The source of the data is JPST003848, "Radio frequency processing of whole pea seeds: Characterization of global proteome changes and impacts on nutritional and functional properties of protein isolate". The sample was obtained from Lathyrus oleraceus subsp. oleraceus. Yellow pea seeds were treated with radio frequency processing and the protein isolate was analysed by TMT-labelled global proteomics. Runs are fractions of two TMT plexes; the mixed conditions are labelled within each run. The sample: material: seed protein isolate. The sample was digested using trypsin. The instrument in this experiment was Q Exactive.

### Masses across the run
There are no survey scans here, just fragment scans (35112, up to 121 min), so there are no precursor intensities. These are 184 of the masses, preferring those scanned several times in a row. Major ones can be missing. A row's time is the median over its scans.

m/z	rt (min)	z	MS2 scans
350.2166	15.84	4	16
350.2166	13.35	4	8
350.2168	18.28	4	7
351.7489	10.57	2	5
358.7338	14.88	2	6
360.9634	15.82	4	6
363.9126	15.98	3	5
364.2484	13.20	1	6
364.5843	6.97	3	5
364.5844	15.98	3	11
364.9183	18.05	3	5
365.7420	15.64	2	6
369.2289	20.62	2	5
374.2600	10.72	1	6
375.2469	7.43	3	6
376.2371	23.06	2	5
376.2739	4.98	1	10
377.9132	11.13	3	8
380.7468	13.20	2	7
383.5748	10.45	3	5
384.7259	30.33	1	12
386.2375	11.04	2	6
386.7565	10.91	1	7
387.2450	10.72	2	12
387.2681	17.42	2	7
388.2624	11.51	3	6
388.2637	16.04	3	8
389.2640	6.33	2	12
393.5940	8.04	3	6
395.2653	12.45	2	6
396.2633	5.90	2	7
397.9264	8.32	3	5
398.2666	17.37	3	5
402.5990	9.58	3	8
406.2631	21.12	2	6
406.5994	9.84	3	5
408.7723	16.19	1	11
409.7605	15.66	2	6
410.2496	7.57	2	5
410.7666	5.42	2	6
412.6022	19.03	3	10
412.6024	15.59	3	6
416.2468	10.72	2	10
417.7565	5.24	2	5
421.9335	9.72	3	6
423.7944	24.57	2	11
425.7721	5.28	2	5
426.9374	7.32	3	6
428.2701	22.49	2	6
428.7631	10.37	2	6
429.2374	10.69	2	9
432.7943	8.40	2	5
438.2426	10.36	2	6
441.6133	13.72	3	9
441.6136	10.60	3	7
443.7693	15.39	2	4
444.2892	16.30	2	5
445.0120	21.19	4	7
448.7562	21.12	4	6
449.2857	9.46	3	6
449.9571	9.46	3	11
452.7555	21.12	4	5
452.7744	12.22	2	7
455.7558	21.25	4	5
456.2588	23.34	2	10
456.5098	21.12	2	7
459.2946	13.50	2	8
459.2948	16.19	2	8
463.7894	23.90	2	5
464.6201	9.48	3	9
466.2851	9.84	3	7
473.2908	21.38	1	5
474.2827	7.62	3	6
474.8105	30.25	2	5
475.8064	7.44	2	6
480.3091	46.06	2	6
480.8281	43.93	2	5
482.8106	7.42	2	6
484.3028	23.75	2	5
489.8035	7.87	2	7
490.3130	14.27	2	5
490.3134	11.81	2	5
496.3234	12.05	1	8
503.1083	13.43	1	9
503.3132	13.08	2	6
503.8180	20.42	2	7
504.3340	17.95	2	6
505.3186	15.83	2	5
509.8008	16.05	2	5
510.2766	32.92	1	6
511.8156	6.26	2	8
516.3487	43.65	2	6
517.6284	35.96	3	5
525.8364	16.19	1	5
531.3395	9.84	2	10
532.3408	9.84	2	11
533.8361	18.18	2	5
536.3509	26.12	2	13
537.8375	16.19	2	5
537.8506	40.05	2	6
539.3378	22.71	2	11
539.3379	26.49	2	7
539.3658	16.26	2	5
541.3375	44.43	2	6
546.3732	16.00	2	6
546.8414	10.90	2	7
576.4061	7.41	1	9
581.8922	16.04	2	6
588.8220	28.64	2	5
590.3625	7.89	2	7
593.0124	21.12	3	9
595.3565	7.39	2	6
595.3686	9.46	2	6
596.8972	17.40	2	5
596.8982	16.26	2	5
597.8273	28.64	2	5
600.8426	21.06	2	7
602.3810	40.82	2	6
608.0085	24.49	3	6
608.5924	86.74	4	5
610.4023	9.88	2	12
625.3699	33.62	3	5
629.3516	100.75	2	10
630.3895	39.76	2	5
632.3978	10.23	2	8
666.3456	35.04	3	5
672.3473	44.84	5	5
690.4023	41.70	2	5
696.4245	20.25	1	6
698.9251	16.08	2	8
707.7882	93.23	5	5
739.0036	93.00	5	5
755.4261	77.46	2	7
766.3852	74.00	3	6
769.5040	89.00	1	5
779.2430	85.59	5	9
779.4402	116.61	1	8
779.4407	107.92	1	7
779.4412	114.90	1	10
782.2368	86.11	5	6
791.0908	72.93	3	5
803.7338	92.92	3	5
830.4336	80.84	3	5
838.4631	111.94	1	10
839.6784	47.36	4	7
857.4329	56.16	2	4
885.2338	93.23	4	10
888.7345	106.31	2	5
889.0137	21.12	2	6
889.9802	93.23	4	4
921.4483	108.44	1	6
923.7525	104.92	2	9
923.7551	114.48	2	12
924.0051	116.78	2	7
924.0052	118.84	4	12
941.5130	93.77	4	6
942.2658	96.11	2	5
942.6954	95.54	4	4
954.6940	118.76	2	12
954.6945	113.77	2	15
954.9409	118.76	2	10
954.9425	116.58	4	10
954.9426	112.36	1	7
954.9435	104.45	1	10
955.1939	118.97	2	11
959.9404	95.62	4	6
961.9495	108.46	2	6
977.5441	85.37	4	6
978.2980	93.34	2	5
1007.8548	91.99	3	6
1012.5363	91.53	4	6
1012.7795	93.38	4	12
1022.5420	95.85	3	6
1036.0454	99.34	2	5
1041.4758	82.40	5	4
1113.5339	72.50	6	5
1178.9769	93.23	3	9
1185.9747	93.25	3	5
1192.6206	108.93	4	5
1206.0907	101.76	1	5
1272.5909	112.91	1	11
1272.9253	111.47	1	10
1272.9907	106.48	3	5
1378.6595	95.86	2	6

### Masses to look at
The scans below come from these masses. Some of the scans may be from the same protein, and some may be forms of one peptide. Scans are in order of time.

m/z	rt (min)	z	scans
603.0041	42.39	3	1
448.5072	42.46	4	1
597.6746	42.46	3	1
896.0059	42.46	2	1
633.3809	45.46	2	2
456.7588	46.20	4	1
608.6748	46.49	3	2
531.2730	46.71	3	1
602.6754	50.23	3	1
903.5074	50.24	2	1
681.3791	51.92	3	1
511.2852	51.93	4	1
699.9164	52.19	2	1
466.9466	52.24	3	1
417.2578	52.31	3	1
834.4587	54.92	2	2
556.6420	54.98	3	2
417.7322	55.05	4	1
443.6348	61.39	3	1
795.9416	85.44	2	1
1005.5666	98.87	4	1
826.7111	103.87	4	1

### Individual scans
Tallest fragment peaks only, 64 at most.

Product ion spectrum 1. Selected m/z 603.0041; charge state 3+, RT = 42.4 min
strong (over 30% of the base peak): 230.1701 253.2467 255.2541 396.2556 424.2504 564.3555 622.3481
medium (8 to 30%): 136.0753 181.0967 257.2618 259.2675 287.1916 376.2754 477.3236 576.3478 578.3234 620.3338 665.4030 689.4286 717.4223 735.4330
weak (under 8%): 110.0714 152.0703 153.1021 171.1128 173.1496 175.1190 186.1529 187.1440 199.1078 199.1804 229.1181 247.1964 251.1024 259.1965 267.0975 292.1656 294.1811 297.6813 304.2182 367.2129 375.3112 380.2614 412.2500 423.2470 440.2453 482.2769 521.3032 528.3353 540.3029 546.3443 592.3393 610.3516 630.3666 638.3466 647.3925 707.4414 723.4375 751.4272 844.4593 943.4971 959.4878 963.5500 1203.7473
Assignment: unassigned

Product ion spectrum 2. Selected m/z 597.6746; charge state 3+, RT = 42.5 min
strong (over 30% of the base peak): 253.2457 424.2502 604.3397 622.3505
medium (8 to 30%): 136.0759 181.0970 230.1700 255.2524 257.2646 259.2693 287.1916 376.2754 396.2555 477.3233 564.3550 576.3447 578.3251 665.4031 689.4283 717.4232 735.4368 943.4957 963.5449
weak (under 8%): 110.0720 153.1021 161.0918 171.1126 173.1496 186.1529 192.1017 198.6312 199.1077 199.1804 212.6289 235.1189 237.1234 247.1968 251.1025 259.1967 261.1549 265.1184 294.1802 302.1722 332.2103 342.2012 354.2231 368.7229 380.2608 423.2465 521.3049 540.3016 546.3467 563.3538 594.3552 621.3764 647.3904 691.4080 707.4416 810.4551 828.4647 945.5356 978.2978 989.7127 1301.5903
Assignment: (tmt)-GHPTLIDYTSTK(tmt)
Confidence: 99%
Assigned peaks: 110.0720 [imm(H)], 136.0759 [imm(Y)], 171.1126 [internal PT-28], 181.0970 [internal PT-18], 199.1077 [internal PT], 212.6289 [b2^2], 230.1700 [cleaved tag], 235.1189 [internal HP], 237.1234 [internal YT-28], 259.1967 [a1], 261.1549 [b3^2], 265.1184 [internal YT], 287.1916 [b1], 342.2012 [internal LID], 376.2754 [y1], 396.2555 [a2], 424.2502 [b2], 477.3233 [y2], 521.3049 [b3], 540.3016 [internal PTLID], 546.3467 [y3-18], 564.3550 [y3], 594.3552 [a4], 604.3397 [b4-18], 622.3505 [b4], 647.3904 [y4-18], 665.4031 [y4], 707.4416 [a5], 717.4232 [b5-18], 735.4368 [b5], 810.4551 [y5-18], 828.4647 [y5], 943.4957 [y6], 945.5356 [b7-18], 963.5449 [b7]

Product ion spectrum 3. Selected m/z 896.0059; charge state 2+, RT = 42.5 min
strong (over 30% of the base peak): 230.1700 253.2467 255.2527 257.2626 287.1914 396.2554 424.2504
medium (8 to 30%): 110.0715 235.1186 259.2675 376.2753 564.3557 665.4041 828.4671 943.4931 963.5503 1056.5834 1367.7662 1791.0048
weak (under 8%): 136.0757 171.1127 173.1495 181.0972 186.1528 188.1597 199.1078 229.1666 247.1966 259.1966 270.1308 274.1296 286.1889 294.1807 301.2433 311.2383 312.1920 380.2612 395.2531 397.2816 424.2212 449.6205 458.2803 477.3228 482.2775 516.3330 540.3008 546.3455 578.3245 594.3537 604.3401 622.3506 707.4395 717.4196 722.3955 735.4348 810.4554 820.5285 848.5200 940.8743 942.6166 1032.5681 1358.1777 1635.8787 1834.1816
The same neutral mass as scan 2, at another charge and at about the same time. The peaks in common include that scan's b5, b7, y1, y2, y3, y4, y5 and y6.
Assignment: (tmt)-GHPTLIDYTSTK(tmt)
Confidence: 99%
Assigned peaks: 110.0715 [imm(H)], 136.0757 [imm(Y)], 171.1127 [internal PT-28], 181.0972 [internal PT-18], 199.1078 [internal PT], 230.1700 [cleaved tag], 235.1186 [internal HP], 259.1966 [a1], 287.1914 [b1], 294.1807 [internal PTL-18], 312.1920 [internal PTL], 376.2753 [y1], 396.2554 [a2], 424.2504 [b2], 477.3228 [y2], 482.2775 [b7^2], 540.3008 [internal PTLID], 546.3455 [y3-18], 564.3557 [y3], 594.3537 [a4], 604.3401 [b4-18], 622.3506 [b4], 665.4041 [y4], 707.4395 [a5], 717.4196 [b5-18], 735.4348 [b5], 810.4554 [y5-18], 820.5285 [a6], 828.4671 [y5], 848.5200 [b6], 943.4931 [y6], 963.5503 [b7], 1056.5834 [y7], 1367.7662 [y10], 1791.0048 [prec]

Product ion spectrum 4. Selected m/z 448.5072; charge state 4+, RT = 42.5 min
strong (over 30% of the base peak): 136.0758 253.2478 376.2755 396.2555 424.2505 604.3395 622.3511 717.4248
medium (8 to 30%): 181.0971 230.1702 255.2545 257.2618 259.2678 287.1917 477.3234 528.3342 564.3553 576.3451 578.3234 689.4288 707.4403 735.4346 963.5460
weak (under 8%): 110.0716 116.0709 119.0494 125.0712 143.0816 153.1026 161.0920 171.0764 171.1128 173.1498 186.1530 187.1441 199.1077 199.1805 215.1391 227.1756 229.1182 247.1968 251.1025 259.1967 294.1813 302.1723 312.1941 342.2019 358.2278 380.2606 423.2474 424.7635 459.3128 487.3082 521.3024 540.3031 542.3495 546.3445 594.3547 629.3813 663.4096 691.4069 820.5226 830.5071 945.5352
Same neutral mass as scan 2, in a different charge state and at about the same time. The peaks in common include scan 2's b2, b3, b4, b5, b7, y1, y2 and y3.
Assignment: (tmt)-GHPTLIDYTSTK(tmt)
Confidence: 99%
Assigned peaks: 110.0716 [imm(H)], 136.0758 [imm(Y)], 171.1128 [internal PT-28], 181.0971 [internal PT-18], 187.1441 [internal TL-28], 199.1077 [internal PT], 199.1805 [internal LI-28], 215.1391 [internal TL], 227.1756 [internal LI], 229.1182 [internal ID], 230.1702 [cleaved tag], 259.1967 [a1], 287.1917 [b1], 294.1813 [internal PTL-18], 312.1941 [internal PTL], 342.2019 [internal LID], 376.2755 [y1], 396.2555 [a2], 424.2505 [b2], 424.7635 [b6^2], 459.3128 [y2-18], 477.3234 [y2], 521.3024 [b3], 540.3031 [internal PTLID], 546.3445 [y3-18], 564.3553 [y3], 594.3547 [a4], 604.3395 [b4-18], 622.3511 [b4], 707.4403 [a5], 717.4248 [b5-18], 735.4346 [b5], 830.5071 [b6-18], 945.5352 [b7-18], 963.5460 [b7]

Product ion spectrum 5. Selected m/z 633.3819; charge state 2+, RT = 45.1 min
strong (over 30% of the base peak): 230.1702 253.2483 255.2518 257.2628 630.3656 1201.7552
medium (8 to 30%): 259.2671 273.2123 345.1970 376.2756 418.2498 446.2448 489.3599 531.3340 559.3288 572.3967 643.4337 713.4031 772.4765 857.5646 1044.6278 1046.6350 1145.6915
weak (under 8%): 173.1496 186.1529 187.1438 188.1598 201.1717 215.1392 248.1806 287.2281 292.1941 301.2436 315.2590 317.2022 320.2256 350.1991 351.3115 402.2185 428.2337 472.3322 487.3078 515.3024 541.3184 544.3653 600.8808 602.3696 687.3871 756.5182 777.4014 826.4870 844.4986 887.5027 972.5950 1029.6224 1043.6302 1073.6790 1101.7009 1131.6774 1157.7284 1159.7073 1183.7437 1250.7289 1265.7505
Assignment: (tmt)-DTLAM(ox)IK(tmt)
Confidence: 99%
Assigned peaks: 230.1702 [cleaved tag], 317.2022 [a1], 345.1970 [b1], 376.2756 [y1], 418.2498 [a2], 428.2337 [b2-18], 446.2448 [b2], 472.3322 [y2-17], 489.3599 [y2], 531.3340 [a3], 541.3184 [b3-18], 559.3288 [b3], 572.3967 [y3-64], 602.3696 [a4], 630.3656 [b4], 643.4337 [y4-64], 713.4031 [b5-64], 756.5182 [y5-64], 777.4014 [b5], 826.4870 [b6-64], 857.5646 [y6-64], 1265.7505 [prec]

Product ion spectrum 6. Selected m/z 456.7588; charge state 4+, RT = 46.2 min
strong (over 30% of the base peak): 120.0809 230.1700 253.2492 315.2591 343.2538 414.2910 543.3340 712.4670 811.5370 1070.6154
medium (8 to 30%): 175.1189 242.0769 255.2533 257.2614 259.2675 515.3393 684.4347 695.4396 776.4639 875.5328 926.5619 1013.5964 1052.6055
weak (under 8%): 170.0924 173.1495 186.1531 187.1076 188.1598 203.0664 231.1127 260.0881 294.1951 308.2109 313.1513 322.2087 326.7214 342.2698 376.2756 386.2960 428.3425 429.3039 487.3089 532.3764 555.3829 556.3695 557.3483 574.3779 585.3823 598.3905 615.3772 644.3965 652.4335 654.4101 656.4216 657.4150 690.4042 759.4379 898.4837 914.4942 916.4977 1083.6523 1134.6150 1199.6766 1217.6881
Assignment: (tmt)-IAEFGSDVPM(ox)K(tmt)R
Confidence: 99%
Assigned peaks: 120.0809 [imm(F)], 175.1189 [y1], 203.0664 [internal SD], 230.1700 [cleaved tag], 242.0769 [internal GSD-18], 260.0881 [internal GSD], 315.2591 [a1], 343.2538 [b1], 386.2960 [a2], 414.2910 [b2], 515.3393 [a3], 532.3764 [y2], 543.3340 [b3], 690.4042 [b4], 712.4670 [y4-64], 759.4379 [y4-17], 776.4639 [y4], 811.5370 [y5-64], 875.5328 [y5], 926.5619 [y6-64], 1013.5964 [y7-64], 1070.6154 [y8-64], 1134.6150 [y8], 1217.6881 [y9-64]

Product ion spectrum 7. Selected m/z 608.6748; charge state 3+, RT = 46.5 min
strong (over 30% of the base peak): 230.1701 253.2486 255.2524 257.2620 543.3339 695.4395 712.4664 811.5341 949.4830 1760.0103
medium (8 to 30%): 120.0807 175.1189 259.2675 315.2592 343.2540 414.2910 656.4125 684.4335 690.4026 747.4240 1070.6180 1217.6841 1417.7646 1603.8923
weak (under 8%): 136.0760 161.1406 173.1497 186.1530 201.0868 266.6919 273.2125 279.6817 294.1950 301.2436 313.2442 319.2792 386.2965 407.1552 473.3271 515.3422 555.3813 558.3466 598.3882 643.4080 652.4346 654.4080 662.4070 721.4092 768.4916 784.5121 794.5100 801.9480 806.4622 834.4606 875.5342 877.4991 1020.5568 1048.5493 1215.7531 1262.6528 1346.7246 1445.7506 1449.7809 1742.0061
Same neutral mass as scan 6, at another charge and at about the same time. Recurring here: that scan's b1, b2, b3, b4, y1 and y5.
Assignment: (tmt)-IAEFGSDVPM(ox)K(tmt)R
Confidence: 99%
Assigned peaks: 120.0807 [imm(F)], 175.1189 [y1], 230.1701 [cleaved tag], 266.6919 [y2^2], 315.2592 [a1], 343.2540 [b1], 386.2965 [a2], 407.1552 [internal FGSD], 414.2910 [b2], 515.3422 [a3], 543.3339 [b3], 662.4070 [a4], 690.4026 [b4], 712.4664 [y4-64], 747.4240 [b5], 806.4622 [a6], 811.5341 [y5-64], 834.4606 [b6], 875.5342 [y5], 949.4830 [b7], 1020.5568 [a8], 1048.5493 [b8], 1070.6180 [y8-64], 1217.6841 [y9-64], 1346.7246 [y10-64], 1417.7646 [y11-64]

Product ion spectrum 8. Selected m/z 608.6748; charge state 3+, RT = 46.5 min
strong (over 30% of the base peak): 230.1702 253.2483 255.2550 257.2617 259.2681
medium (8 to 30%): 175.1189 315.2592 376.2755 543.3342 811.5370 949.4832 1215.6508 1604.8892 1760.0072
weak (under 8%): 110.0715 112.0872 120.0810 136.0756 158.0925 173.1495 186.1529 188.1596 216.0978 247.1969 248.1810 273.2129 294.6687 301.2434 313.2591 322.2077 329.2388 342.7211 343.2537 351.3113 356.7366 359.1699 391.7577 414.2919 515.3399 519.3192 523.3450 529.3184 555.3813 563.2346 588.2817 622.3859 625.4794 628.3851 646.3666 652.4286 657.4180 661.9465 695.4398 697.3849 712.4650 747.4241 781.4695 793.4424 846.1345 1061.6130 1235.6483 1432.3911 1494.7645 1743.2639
Same precursor as scan 7 and at about the same time. Shared peaks include that scan's b1, b2, b3, b5, b7 and y1.
Assignment: (tmt)-IAEFGSDVPM(ox)K(tmt)R
Confidence: 90%
Assigned peaks: 112.0872 [imm(R-17)], 120.0810 [imm(F)], 158.0925 [y1-17], 175.1189 [y1], 230.1702 [cleaved tag], 315.2592 [a1], 343.2537 [b1], 414.2919 [b2], 515.3399 [a3], 543.3342 [b3], 712.4650 [y4-64], 747.4241 [b5], 811.5370 [y5-64], 949.4832 [b7]

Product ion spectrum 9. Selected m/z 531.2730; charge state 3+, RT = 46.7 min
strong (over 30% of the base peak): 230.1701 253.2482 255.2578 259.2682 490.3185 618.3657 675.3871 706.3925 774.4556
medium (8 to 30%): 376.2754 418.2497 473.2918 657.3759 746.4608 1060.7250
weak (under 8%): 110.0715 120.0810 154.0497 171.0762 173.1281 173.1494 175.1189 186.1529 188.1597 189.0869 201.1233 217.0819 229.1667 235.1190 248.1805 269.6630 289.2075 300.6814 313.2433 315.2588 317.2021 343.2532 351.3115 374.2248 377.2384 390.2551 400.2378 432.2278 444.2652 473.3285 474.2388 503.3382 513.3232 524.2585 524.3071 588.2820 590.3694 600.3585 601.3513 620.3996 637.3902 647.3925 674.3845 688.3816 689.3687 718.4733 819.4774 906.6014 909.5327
Assignment: (tmt)-FFLGTDSAPHDR
Confidence: 90%
Assigned peaks: 110.0715 [imm(H)], 120.0810 [imm(F)], 175.1189 [y1], 230.1701 [cleaved tag], 377.2384 [b1], 524.2585 [y4], 524.3071 [b2], 637.3902 [b3]
Likely also present: (tmt)-STISGVISENK(tmt)/3 at m/z 531.65, with 376.2754 [y1], 418.2497 [b2], 490.3185 [y2], 618.3657 [b4], 675.3871 [b5], 706.3925 [y4], 774.4556 [b6], 819.4774 [y5]

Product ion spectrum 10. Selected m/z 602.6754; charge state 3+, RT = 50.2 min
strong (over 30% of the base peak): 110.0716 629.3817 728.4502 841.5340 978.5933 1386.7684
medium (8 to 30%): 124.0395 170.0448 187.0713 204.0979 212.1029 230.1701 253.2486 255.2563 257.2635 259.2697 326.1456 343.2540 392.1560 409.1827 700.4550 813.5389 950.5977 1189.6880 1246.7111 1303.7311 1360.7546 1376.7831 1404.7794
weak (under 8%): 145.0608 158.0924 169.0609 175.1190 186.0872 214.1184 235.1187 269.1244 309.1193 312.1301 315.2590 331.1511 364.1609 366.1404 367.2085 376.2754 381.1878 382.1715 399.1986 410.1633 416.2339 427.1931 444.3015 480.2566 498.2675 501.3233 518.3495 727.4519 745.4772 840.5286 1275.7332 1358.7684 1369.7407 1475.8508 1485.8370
Assignment: (tmt)-ITGQVLHPNGGTVVNA
Confidence: 99%
Assigned peaks: 110.0716 [imm(H)], 186.0872 [y2-18], 187.0713 [y2-17], 204.0979 [y2], 212.1029 [internal PN], 214.1184 [internal VN], 230.1701 [cleaved tag], 235.1187 [internal HP], 269.1244 [internal PNG], 315.2590 [a1], 326.1456 [internal PNGG], 343.2540 [b1], 427.1931 [internal PNGGT], 444.3015 [b2], 501.3233 [b3], 629.3817 [b4], 700.4550 [a5], 728.4502 [b5], 813.5389 [a6], 841.5340 [b6], 950.5977 [a7], 978.5933 [b7], 1189.6880 [b9], 1246.7111 [b10], 1275.7332 [a11], 1303.7311 [b11], 1376.7831 [a12], 1386.7684 [b12-18], 1404.7794 [b12], 1485.8370 [b13-18]

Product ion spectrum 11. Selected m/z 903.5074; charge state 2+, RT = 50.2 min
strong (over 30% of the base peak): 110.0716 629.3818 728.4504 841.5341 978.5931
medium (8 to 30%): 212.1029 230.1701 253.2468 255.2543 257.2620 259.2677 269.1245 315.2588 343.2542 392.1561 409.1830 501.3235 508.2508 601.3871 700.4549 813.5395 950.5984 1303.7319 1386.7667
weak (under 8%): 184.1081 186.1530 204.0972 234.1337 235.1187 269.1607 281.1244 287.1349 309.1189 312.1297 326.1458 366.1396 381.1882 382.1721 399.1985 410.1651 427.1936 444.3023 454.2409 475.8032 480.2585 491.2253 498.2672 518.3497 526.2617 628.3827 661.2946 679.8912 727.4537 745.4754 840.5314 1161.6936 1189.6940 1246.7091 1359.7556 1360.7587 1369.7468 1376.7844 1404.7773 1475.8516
Same neutral mass as scan 10, at another charge and at about the same time. The peaks in common include scan 10's b5, b6, b7, b9, b10, b11, b12 and y2.
Assignment: (tmt)-ITGQVLHPNGGTVVNA
Confidence: 99%
Assigned peaks: 110.0716 [imm(H)], 184.1081 [internal PN-28], 204.0972 [y2], 212.1029 [internal PN], 230.1701 [cleaved tag], 235.1187 [internal HP], 269.1245 [internal PNG], 287.1349 [internal TGQ], 315.2588 [a1], 326.1458 [internal PNGG], 343.2542 [b1], 427.1936 [internal PNGGT], 444.3023 [b2], 501.3235 [b3], 526.2617 [internal PNGGTV], 601.3871 [a4], 629.3818 [b4], 700.4549 [a5], 728.4504 [b5], 813.5395 [a6], 841.5341 [b6], 950.5984 [a7], 978.5931 [b7], 1161.6936 [a9], 1189.6940 [b9], 1246.7091 [b10], 1303.7319 [b11], 1376.7844 [a12], 1386.7667 [b12-18], 1404.7773 [b12]

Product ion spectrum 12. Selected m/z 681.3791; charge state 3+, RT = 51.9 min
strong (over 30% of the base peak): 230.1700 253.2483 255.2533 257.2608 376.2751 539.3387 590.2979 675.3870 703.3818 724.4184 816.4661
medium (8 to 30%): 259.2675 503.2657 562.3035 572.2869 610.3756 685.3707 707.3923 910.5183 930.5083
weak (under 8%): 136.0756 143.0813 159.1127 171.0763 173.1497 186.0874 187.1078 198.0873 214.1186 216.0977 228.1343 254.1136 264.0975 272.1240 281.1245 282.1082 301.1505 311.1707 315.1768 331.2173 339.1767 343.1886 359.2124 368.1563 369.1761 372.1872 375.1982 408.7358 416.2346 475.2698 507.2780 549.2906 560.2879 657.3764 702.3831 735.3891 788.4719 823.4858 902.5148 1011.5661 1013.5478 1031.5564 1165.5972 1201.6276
Assignment: (tmt)-EGSSIINTTSVNAYK(tmt)
Confidence: 99%
Assigned peaks: 136.0756 [imm(Y)], 159.1127 [internal SV-28], 186.0874 [internal NA], 187.1078 [internal SV], 198.0873 [internal NT-18], 214.1186 [internal VN], 216.0977 [internal NT], 228.1343 [internal IN], 230.1700 [cleaved tag], 301.1505 [internal SVN], 331.2173 [a1], 359.2124 [b1], 372.1872 [internal SVNA], 376.2751 [y1], 416.2346 [b2], 475.2698 [a3], 503.2657 [b3], 539.3387 [y2], 562.3035 [a4], 572.2869 [b4-18], 590.2979 [b4], 610.3756 [y3], 675.3870 [a5], 685.3707 [b5-18], 703.3818 [b5], 707.3923 [y4-17], 724.4184 [y4], 788.4719 [a6], 816.4661 [b6], 823.4858 [y5], 902.5148 [a7], 910.5183 [y6], 930.5083 [b7], 1011.5661 [y7], 1013.5478 [b8-18], 1031.5564 [b8], 1201.6276 [b10-18]

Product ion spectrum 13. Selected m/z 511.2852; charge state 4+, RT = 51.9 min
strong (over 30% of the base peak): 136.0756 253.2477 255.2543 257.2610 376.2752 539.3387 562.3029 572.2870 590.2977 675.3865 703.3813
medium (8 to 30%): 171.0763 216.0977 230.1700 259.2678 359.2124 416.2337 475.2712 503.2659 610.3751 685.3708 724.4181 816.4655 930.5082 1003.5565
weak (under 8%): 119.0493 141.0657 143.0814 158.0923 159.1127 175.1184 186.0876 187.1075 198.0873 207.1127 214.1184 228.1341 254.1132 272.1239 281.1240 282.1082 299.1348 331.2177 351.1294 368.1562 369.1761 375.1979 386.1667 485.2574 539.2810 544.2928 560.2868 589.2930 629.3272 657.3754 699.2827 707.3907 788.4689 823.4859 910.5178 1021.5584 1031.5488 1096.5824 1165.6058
Same neutral mass as scan 12, at another charge and at about the same time. The peaks in common include scan 12's b7, b8, y1, y2, y3, y4, y5 and y6.
Assignment: (tmt)-EGSSIINTTSVNAYK(tmt)
Confidence: 99%
Assigned peaks: 136.0756 [imm(Y)], 158.0923 [internal NA-28], 159.1127 [internal SV-28], 186.0876 [internal NA], 187.1075 [internal SV], 198.0873 [internal NT-18], 214.1184 [internal VN], 216.0977 [internal NT], 228.1341 [internal IN], 230.1700 [cleaved tag], 331.2177 [a1], 359.2124 [b1], 376.2752 [y1], 416.2337 [b2], 475.2712 [a3], 485.2574 [b3-18], 503.2659 [b3], 539.3387 [y2], 562.3029 [a4], 572.2870 [b4-18], 590.2977 [b4], 610.3751 [y3], 675.3865 [a5], 685.3708 [b5-18], 703.3813 [b5], 707.3907 [y4-17], 724.4181 [y4], 788.4689 [a6], 816.4655 [b6], 823.4859 [y5], 910.5178 [y6], 930.5082 [b7], 1003.5565 [a8], 1021.5584 [prec^2], 1031.5488 [b8]

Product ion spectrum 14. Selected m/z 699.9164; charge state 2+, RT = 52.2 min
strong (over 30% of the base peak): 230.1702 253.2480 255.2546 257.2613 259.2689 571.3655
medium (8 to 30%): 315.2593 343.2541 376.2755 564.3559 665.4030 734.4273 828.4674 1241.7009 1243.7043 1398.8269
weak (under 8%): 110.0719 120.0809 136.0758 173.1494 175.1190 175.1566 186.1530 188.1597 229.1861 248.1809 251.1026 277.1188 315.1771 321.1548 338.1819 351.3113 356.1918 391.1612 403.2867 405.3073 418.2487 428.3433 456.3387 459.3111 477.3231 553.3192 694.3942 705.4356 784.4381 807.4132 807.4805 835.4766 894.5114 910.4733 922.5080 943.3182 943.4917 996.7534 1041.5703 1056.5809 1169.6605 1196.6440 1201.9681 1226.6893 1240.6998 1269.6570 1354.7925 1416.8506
Assignment: (tmt)-LLDYTSTK(tmt)
Confidence: 50%
Other candidates: (tmt)-LIDYTSTK(tmt) [50%]
Assigned peaks (best match): 136.0758 [imm(Y)], 230.1702 [cleaved tag], 315.2593 [a1], 343.2541 [b1], 376.2755 [y1], 428.3433 [a2], 456.3387 [b2], 459.3111 [y2-18], 477.3231 [y2], 564.3559 [y3], 571.3655 [b3], 665.4030 [y4], 734.4273 [b4], 807.4805 [a5], 828.4674 [y5], 835.4766 [b5], 894.5114 [a6], 922.5080 [b6], 943.4917 [y6], 1056.5809 [y7], 1398.8269 [prec]

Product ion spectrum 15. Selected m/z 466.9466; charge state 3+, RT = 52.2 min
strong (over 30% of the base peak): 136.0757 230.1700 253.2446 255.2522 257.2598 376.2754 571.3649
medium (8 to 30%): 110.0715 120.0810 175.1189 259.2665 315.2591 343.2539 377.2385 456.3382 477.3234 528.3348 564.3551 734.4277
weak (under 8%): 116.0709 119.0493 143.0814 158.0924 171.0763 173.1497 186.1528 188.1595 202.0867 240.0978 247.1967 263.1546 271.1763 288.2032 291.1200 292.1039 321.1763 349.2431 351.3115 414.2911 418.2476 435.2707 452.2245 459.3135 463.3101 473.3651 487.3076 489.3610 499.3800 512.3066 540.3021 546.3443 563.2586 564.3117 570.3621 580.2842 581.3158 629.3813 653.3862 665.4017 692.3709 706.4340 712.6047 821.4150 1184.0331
Assignment: (tmt)-LLDYTSTK(tmt)
Confidence: 50%
Other candidates: (tmt)-LIDYTSTK(tmt) [50%]
Assigned peaks (best match): 136.0757 [imm(Y)], 230.1700 [cleaved tag], 315.2591 [a1], 343.2539 [b1], 376.2754 [y1], 456.3382 [b2], 459.3135 [y2-18], 477.3234 [y2], 546.3443 [y3-18], 564.3551 [y3], 571.3649 [b3], 665.4017 [y4], 706.4340 [a4], 734.4277 [b4]

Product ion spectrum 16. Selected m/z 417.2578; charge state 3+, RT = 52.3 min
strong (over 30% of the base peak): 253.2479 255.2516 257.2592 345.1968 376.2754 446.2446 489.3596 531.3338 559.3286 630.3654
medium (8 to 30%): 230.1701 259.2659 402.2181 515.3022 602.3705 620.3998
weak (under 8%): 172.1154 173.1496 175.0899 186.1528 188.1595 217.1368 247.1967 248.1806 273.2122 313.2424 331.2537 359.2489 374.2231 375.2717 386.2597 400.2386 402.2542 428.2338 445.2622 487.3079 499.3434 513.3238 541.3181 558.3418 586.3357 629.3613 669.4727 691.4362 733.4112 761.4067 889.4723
Relative to scan 5, the neutral mass is about 16.00 Da lighter. Shared peaks include that scan's b1, b2, b3, b4, y1 and y2. Shifted by that mass: scan 5's b5 to 761.4067.
Assignment: (tmt)-DTLAMIK(tmt)
Confidence: 99%
Assigned peaks: 230.1701 [cleaved tag], 345.1968 [b1], 359.2489 [y1-17], 376.2754 [y1], 428.2338 [b2-18], 446.2446 [b2], 489.3596 [y2], 531.3338 [a3], 541.3181 [b3-18], 559.3286 [b3], 602.3705 [a4], 620.3998 [y3], 630.3654 [b4], 691.4362 [y4], 733.4112 [a5], 761.4067 [b5]

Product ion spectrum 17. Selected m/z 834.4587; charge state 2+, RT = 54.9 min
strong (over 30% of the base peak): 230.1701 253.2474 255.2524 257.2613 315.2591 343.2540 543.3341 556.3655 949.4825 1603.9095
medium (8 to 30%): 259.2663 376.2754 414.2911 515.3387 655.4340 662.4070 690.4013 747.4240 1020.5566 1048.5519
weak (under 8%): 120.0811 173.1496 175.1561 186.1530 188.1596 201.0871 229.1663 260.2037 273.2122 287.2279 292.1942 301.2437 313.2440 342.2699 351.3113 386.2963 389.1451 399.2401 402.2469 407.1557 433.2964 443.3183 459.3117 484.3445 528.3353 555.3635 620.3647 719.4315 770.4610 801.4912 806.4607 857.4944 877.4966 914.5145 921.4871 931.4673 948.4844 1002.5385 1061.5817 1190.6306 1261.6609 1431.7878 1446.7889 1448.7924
Relative to scan 7, this peptide measures about 156.10 Da lighter. Shared peaks include scan 7's b1, b2, b3, b4, b5, b7 and b8. Shifted by that mass: scan 7's y5 to 719.4315 (y4 here).
Assignment: (tmt)-IAEFGSDVPM(ox)K(tmt)
Confidence: 99%
Assigned peaks: 120.0811 [imm(F)], 230.1701 [cleaved tag], 315.2591 [a1], 343.2540 [b1], 376.2754 [y1], 386.2963 [a2], 407.1557 [internal FGSD], 414.2911 [b2], 459.3117 [y2-64], 515.3387 [a3], 543.3341 [b3], 556.3655 [y3-64], 620.3647 [y3], 655.4340 [y4-64], 662.4070 [a4], 690.4013 [b4], 719.4315 [y4], 747.4240 [b5], 770.4610 [y5-64], 857.4944 [y6-64], 914.5145 [y7-64], 921.4871 [y6], 931.4673 [b7-18], 949.4825 [b7], 1020.5566 [a8], 1048.5519 [b8], 1061.5817 [y8-64], 1190.6306 [y9-64], 1261.6609 [y10-64]

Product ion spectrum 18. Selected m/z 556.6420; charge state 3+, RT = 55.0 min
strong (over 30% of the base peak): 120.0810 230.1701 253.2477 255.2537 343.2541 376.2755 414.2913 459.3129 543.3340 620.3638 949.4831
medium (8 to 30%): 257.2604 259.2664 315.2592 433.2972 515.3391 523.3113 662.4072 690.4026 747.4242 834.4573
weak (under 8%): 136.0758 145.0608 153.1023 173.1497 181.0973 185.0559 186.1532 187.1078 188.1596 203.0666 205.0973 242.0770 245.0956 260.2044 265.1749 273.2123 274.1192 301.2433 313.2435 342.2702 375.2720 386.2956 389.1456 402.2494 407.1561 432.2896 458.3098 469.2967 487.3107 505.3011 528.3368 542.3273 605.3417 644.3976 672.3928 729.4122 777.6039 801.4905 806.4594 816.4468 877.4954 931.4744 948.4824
Same neutral mass as scan 17, in a different charge state and at about the same time. Shared peaks include that scan's b1, b2, b3, b4, b5, b7, y1 and y3.
Assignment: (tmt)-IAEFGSDVPM(ox)K(tmt)
Confidence: 99%
Assigned peaks: 120.0810 [imm(F)], 145.0608 [internal GS], 185.0559 [internal SD-18], 203.0666 [internal SD], 205.0973 [internal FG], 230.1701 [cleaved tag], 245.0956 [internal PM(ox)], 315.2592 [a1], 343.2541 [b1], 376.2755 [y1], 386.2956 [a2], 407.1561 [internal FGSD], 414.2913 [b2], 459.3129 [y2-64], 505.3011 [y2-18], 515.3391 [a3], 523.3113 [y2], 543.3340 [b3], 620.3638 [y3], 662.4072 [a4], 672.3928 [b4-18], 690.4026 [b4], 729.4122 [b5-18], 747.4242 [b5], 806.4594 [a6], 816.4468 [b6-18], 834.4573 [b6], 931.4744 [b7-18], 949.4831 [b7]

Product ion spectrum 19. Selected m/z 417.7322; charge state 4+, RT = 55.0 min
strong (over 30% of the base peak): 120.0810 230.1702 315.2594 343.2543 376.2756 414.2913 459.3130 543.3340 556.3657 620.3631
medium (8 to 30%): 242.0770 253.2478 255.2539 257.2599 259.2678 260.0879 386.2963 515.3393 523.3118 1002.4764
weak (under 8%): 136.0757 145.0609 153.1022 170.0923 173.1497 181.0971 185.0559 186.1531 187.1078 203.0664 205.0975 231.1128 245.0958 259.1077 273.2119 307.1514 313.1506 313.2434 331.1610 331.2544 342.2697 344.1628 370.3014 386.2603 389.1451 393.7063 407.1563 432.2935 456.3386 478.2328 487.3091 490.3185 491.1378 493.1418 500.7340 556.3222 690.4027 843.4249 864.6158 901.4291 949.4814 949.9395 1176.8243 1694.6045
The same neutral mass as scan 17, in a different charge state and at about the same time. Shared peaks include scan 17's b1, b2, b3, b4, b7, y1 and y3.
Assignment: (tmt)-IAEFGSDVPM(ox)K(tmt)
Confidence: 99%
Assigned peaks: 120.0810 [imm(F)], 145.0609 [internal GS], 185.0559 [internal SD-18], 203.0664 [internal SD], 205.0975 [internal FG], 230.1702 [cleaved tag], 242.0770 [internal GSD-18], 245.0958 [internal PM(ox)], 260.0879 [internal GSD], 315.2594 [a1], 343.2543 [b1], 344.1628 [internal VPM(ox)], 376.2756 [y1], 386.2963 [a2], 407.1563 [internal FGSD], 414.2913 [b2], 459.3130 [y2-64], 515.3393 [a3], 523.3118 [y2], 543.3340 [b3], 556.3657 [y3-64], 620.3631 [y3], 690.4027 [b4], 949.4814 [b7]

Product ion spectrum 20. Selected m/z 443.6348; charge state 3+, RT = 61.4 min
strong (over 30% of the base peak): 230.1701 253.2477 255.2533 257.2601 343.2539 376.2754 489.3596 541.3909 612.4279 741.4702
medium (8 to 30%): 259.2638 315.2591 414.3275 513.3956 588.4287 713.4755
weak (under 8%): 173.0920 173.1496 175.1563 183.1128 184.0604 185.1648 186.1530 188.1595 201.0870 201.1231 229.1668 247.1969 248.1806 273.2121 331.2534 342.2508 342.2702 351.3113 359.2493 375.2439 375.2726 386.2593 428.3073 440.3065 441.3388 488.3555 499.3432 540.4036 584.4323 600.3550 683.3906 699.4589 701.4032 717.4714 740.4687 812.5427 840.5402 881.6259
Assignment: (tmt)-IVVAEVIK(tmt)
Confidence: 99%
Assigned peaks: 173.0920 [internal AE-28], 201.0870 [internal AE], 230.1701 [cleaved tag], 315.2591 [a1], 343.2539 [b1], 359.2493 [y1-17], 376.2754 [y1], 414.3275 [a2], 489.3596 [y2], 513.3956 [a3], 541.3909 [b3], 584.4323 [a4], 588.4287 [y3], 612.4279 [b4], 699.4589 [y4-18], 713.4755 [a5], 717.4714 [y4], 741.4702 [b5], 812.5427 [a6], 840.5402 [b6]

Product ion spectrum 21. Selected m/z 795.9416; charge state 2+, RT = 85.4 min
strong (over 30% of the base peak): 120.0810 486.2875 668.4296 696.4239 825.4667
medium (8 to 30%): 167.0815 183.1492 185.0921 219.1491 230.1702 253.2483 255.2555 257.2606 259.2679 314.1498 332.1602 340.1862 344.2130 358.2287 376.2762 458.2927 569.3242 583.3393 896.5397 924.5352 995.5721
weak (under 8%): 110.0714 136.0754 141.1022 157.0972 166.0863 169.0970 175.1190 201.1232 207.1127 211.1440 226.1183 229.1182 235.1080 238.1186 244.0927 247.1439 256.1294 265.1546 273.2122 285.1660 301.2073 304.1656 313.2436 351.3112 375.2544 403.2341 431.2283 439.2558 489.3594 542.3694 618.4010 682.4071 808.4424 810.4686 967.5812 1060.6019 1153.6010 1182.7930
Assignment: (tmt)-AGQPIEVAPSFVF
Confidence: 99%
Assigned peaks: 120.0810 [imm(F)], 141.1022 [internal AP-28], 157.0972 [internal PS-28], 166.0863 [y1], 167.0815 [internal PS-18], 169.0970 [internal AP], 183.1492 [internal PI-28], 185.0921 [internal PS], 201.1232 [internal EV-28], 207.1127 [internal SF-28], 211.1440 [internal PI], 226.1183 [internal QP], 229.1182 [internal EV], 230.1702 [cleaved tag], 235.1080 [internal SF], 238.1186 [internal APS-18], 247.1439 [y2-18], 256.1294 [internal APS], 265.1546 [y2], 273.2122 [a1], 301.2073 [b1], 314.1498 [internal PSF-18], 332.1602 [internal PSF], 340.1862 [internal PIE], 358.2287 [b2], 431.2283 [internal PSFV], 439.2558 [internal PIEV], 458.2927 [a3], 486.2875 [b3], 583.3393 [b4], 668.4296 [a5], 696.4239 [b5], 808.4424 [b6-17], 825.4667 [b6], 896.5397 [a7], 924.5352 [b7], 967.5812 [a8], 995.5721 [b8]

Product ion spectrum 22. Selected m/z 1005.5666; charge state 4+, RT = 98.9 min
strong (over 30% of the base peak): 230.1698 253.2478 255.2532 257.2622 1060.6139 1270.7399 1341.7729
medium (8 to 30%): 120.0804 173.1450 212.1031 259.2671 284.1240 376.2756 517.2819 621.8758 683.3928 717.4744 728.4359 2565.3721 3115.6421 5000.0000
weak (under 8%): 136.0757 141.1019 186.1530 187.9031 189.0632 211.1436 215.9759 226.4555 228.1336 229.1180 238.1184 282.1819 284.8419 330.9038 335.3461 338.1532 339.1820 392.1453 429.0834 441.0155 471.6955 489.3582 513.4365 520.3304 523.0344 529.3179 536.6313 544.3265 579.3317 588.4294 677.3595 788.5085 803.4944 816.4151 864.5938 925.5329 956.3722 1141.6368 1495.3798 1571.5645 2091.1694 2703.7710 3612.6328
Compared with scan 20, the neutral mass is about 2690.35 Da heavier. Shared peaks include scan 20's y1, y2, y3 and y4.
Assignment: [+229.1629]-TADAK[+229.1629]DPLAIPADLGFDEDC[+45.9877]K[+229.1629]IVVAEVIK[+229.1629]
Confidence: 90%
Assigned peaks: 120.0804 [imm(F)], 230.1698 [cleaved tag], 282.1819 [internal PLA], 284.1240 [internal PAD], 376.2756 [y1], 392.1453 [internal FDE], 489.3582 [y2], 517.2819 [b3], 544.3265 [internal DAK[+229.1629]], 579.3317 [b7^2], 588.4294 [y3], 717.4744 [y4], 788.5085 [y5], 803.4944 [y10^2], 925.5329 [y12^2], 1060.6139 [b6], 1141.6368 [y16^2], 1270.7399 [b8], 1341.7729 [b9], 2565.3721 [y19], 3115.6421 [b23-17]

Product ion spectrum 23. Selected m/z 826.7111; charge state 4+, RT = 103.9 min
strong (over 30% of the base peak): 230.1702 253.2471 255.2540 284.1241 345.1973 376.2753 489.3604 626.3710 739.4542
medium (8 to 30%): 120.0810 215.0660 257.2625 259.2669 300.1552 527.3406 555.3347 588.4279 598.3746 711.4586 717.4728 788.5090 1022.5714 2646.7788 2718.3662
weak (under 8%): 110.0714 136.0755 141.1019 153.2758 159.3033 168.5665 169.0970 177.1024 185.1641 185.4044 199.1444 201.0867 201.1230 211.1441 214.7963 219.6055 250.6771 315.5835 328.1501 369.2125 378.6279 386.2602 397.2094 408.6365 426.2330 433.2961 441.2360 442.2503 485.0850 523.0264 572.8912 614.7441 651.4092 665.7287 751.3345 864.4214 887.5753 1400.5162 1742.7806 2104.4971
Compared with scan 22, this peptide measures about 715.42 Da lighter. The peaks in common include scan 22's y1, y2, y3, y4 and y5. Shifted by that mass: scan 22's b6 to 345.1973 (b1 here).
Assignment: [+229.1629]-DPLAIPADLGFDEDC[+45.9877]K[+229.1629]IVVAEVIK[+229.1629]
Confidence: 90%
Assigned peaks: 120.0810 [imm(F)], 141.1019 [internal PA-28], 169.0970 [internal PA], 199.1444 [internal VV], 201.0867 [internal AE], 211.1441 [internal PL], 230.1702 [cleaved tag], 284.1241 [internal PAD], 300.1552 [internal ADL], 345.1973 [b1], 376.2753 [y1], 397.2094 [internal IPAD], 442.2503 [b2], 489.3604 [y2], 527.3406 [a3], 555.3347 [b3], 588.4279 [y3], 598.3746 [a4], 626.3710 [b4], 711.4586 [a5], 717.4728 [y4], 739.4542 [b5], 751.3345 [internal EDC[+45.9877]K[+229.1629]], 788.5090 [y5], 887.5753 [y6], 1022.5714 [b8]

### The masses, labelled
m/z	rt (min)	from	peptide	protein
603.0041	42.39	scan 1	unknown	-
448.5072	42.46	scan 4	(tmt)-GHPTLIDYTSTK(tmt)	NADPH-dependent aldehyde reductase 1 (A0A9D4XPH4)
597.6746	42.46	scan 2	(tmt)-GHPTLIDYTSTK(tmt)	NADPH-dependent aldehyde reductase 1 (A0A9D4XPH4)
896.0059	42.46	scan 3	(tmt)-GHPTLIDYTSTK(tmt)	NADPH-dependent aldehyde reductase 1 (A0A9D4XPH4)
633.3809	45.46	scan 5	(tmt)-DTLAM(ox)IK(tmt)	NADPH-dependent aldehyde reductase 1 (A0A9D4XPH4)
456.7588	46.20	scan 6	(tmt)-IAEFGSDVPM(ox)K(tmt)R	NADPH-dependent aldehyde reductase 1 (A0A9D4XPH4)
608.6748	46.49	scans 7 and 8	(tmt)-IAEFGSDVPM(ox)K(tmt)R	NADPH-dependent aldehyde reductase 1 (A0A9D4XPH4)
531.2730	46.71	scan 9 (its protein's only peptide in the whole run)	(tmt)-FFLGTDSAPHDR	Dihydroorotase, mitochondrial (A0A9D4VPV0) (rests on one peptide)
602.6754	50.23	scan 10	(tmt)-ITGQVLHPNGGTVVNA	NADPH-dependent aldehyde reductase 1 (A0A9D4XPH4)
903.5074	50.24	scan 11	(tmt)-ITGQVLHPNGGTVVNA	NADPH-dependent aldehyde reductase 1 (A0A9D4XPH4)
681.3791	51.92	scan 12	(tmt)-EGSSIINTTSVNAYK(tmt)	NADPH-dependent aldehyde reductase 1 (A0A9D4XPH4)
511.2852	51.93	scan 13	(tmt)-EGSSIINTTSVNAYK(tmt)	NADPH-dependent aldehyde reductase 1 (A0A9D4XPH4)
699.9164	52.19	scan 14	(tmt)-LLDYTSTK(tmt) (I or L uncertain)	NADPH-dependent aldehyde reductase 1 (A0A9D4XPH4)
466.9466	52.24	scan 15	(tmt)-LLDYTSTK(tmt) (I or L uncertain)	NADPH-dependent aldehyde reductase 1 (A0A9D4XPH4)
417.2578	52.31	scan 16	(tmt)-DTLAMIK(tmt)	NADPH-dependent aldehyde reductase 1 (A0A9D4XPH4)
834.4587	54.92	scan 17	(tmt)-IAEFGSDVPM(ox)K(tmt)	NADPH-dependent aldehyde reductase 1 (A0A9D4XPH4)
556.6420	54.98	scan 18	(tmt)-IAEFGSDVPM(ox)K(tmt)	NADPH-dependent aldehyde reductase 1 (A0A9D4XPH4)
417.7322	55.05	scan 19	(tmt)-IAEFGSDVPM(ox)K(tmt)	NADPH-dependent aldehyde reductase 1 (A0A9D4XPH4)
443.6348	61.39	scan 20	(tmt)-IVVAEVIK(tmt)	NADPH-dependent aldehyde reductase 1 (A0A9D4XPH4)
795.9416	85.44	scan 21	(tmt)-AGQPIEVAPSFVF	NADPH-dependent aldehyde reductase 1 (A0A9D4XPH4)
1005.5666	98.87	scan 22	[+229.1629]-TADAK[+229.1629]DPLAIPADLGFDEDC[+45.9877]K[+229.1629]IVVAEVIK[+229.1629]	NADPH-dependent aldehyde reductase 1 (A0A9D4XPH4)
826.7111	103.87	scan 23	[+229.1629]-DPLAIPADLGFDEDC[+45.9877]K[+229.1629]IVVAEVIK[+229.1629]	NADPH-dependent aldehyde reductase 1 (A0A9D4XPH4)

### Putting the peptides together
- Scans 2, 3, 4, 5, 6, 7, 8, 10, 11, 12, 13, 14, 15, 16, 17, 18, 19, 20, 21, 22 and 23: 11 peptides of NADPH-dependent aldehyde reductase 1 (KIW84_030484, A0A9D4XPH4). These scans cover residues 84-90, 94-122, 175-201, 244-268 and 278-293 of its 293 residues.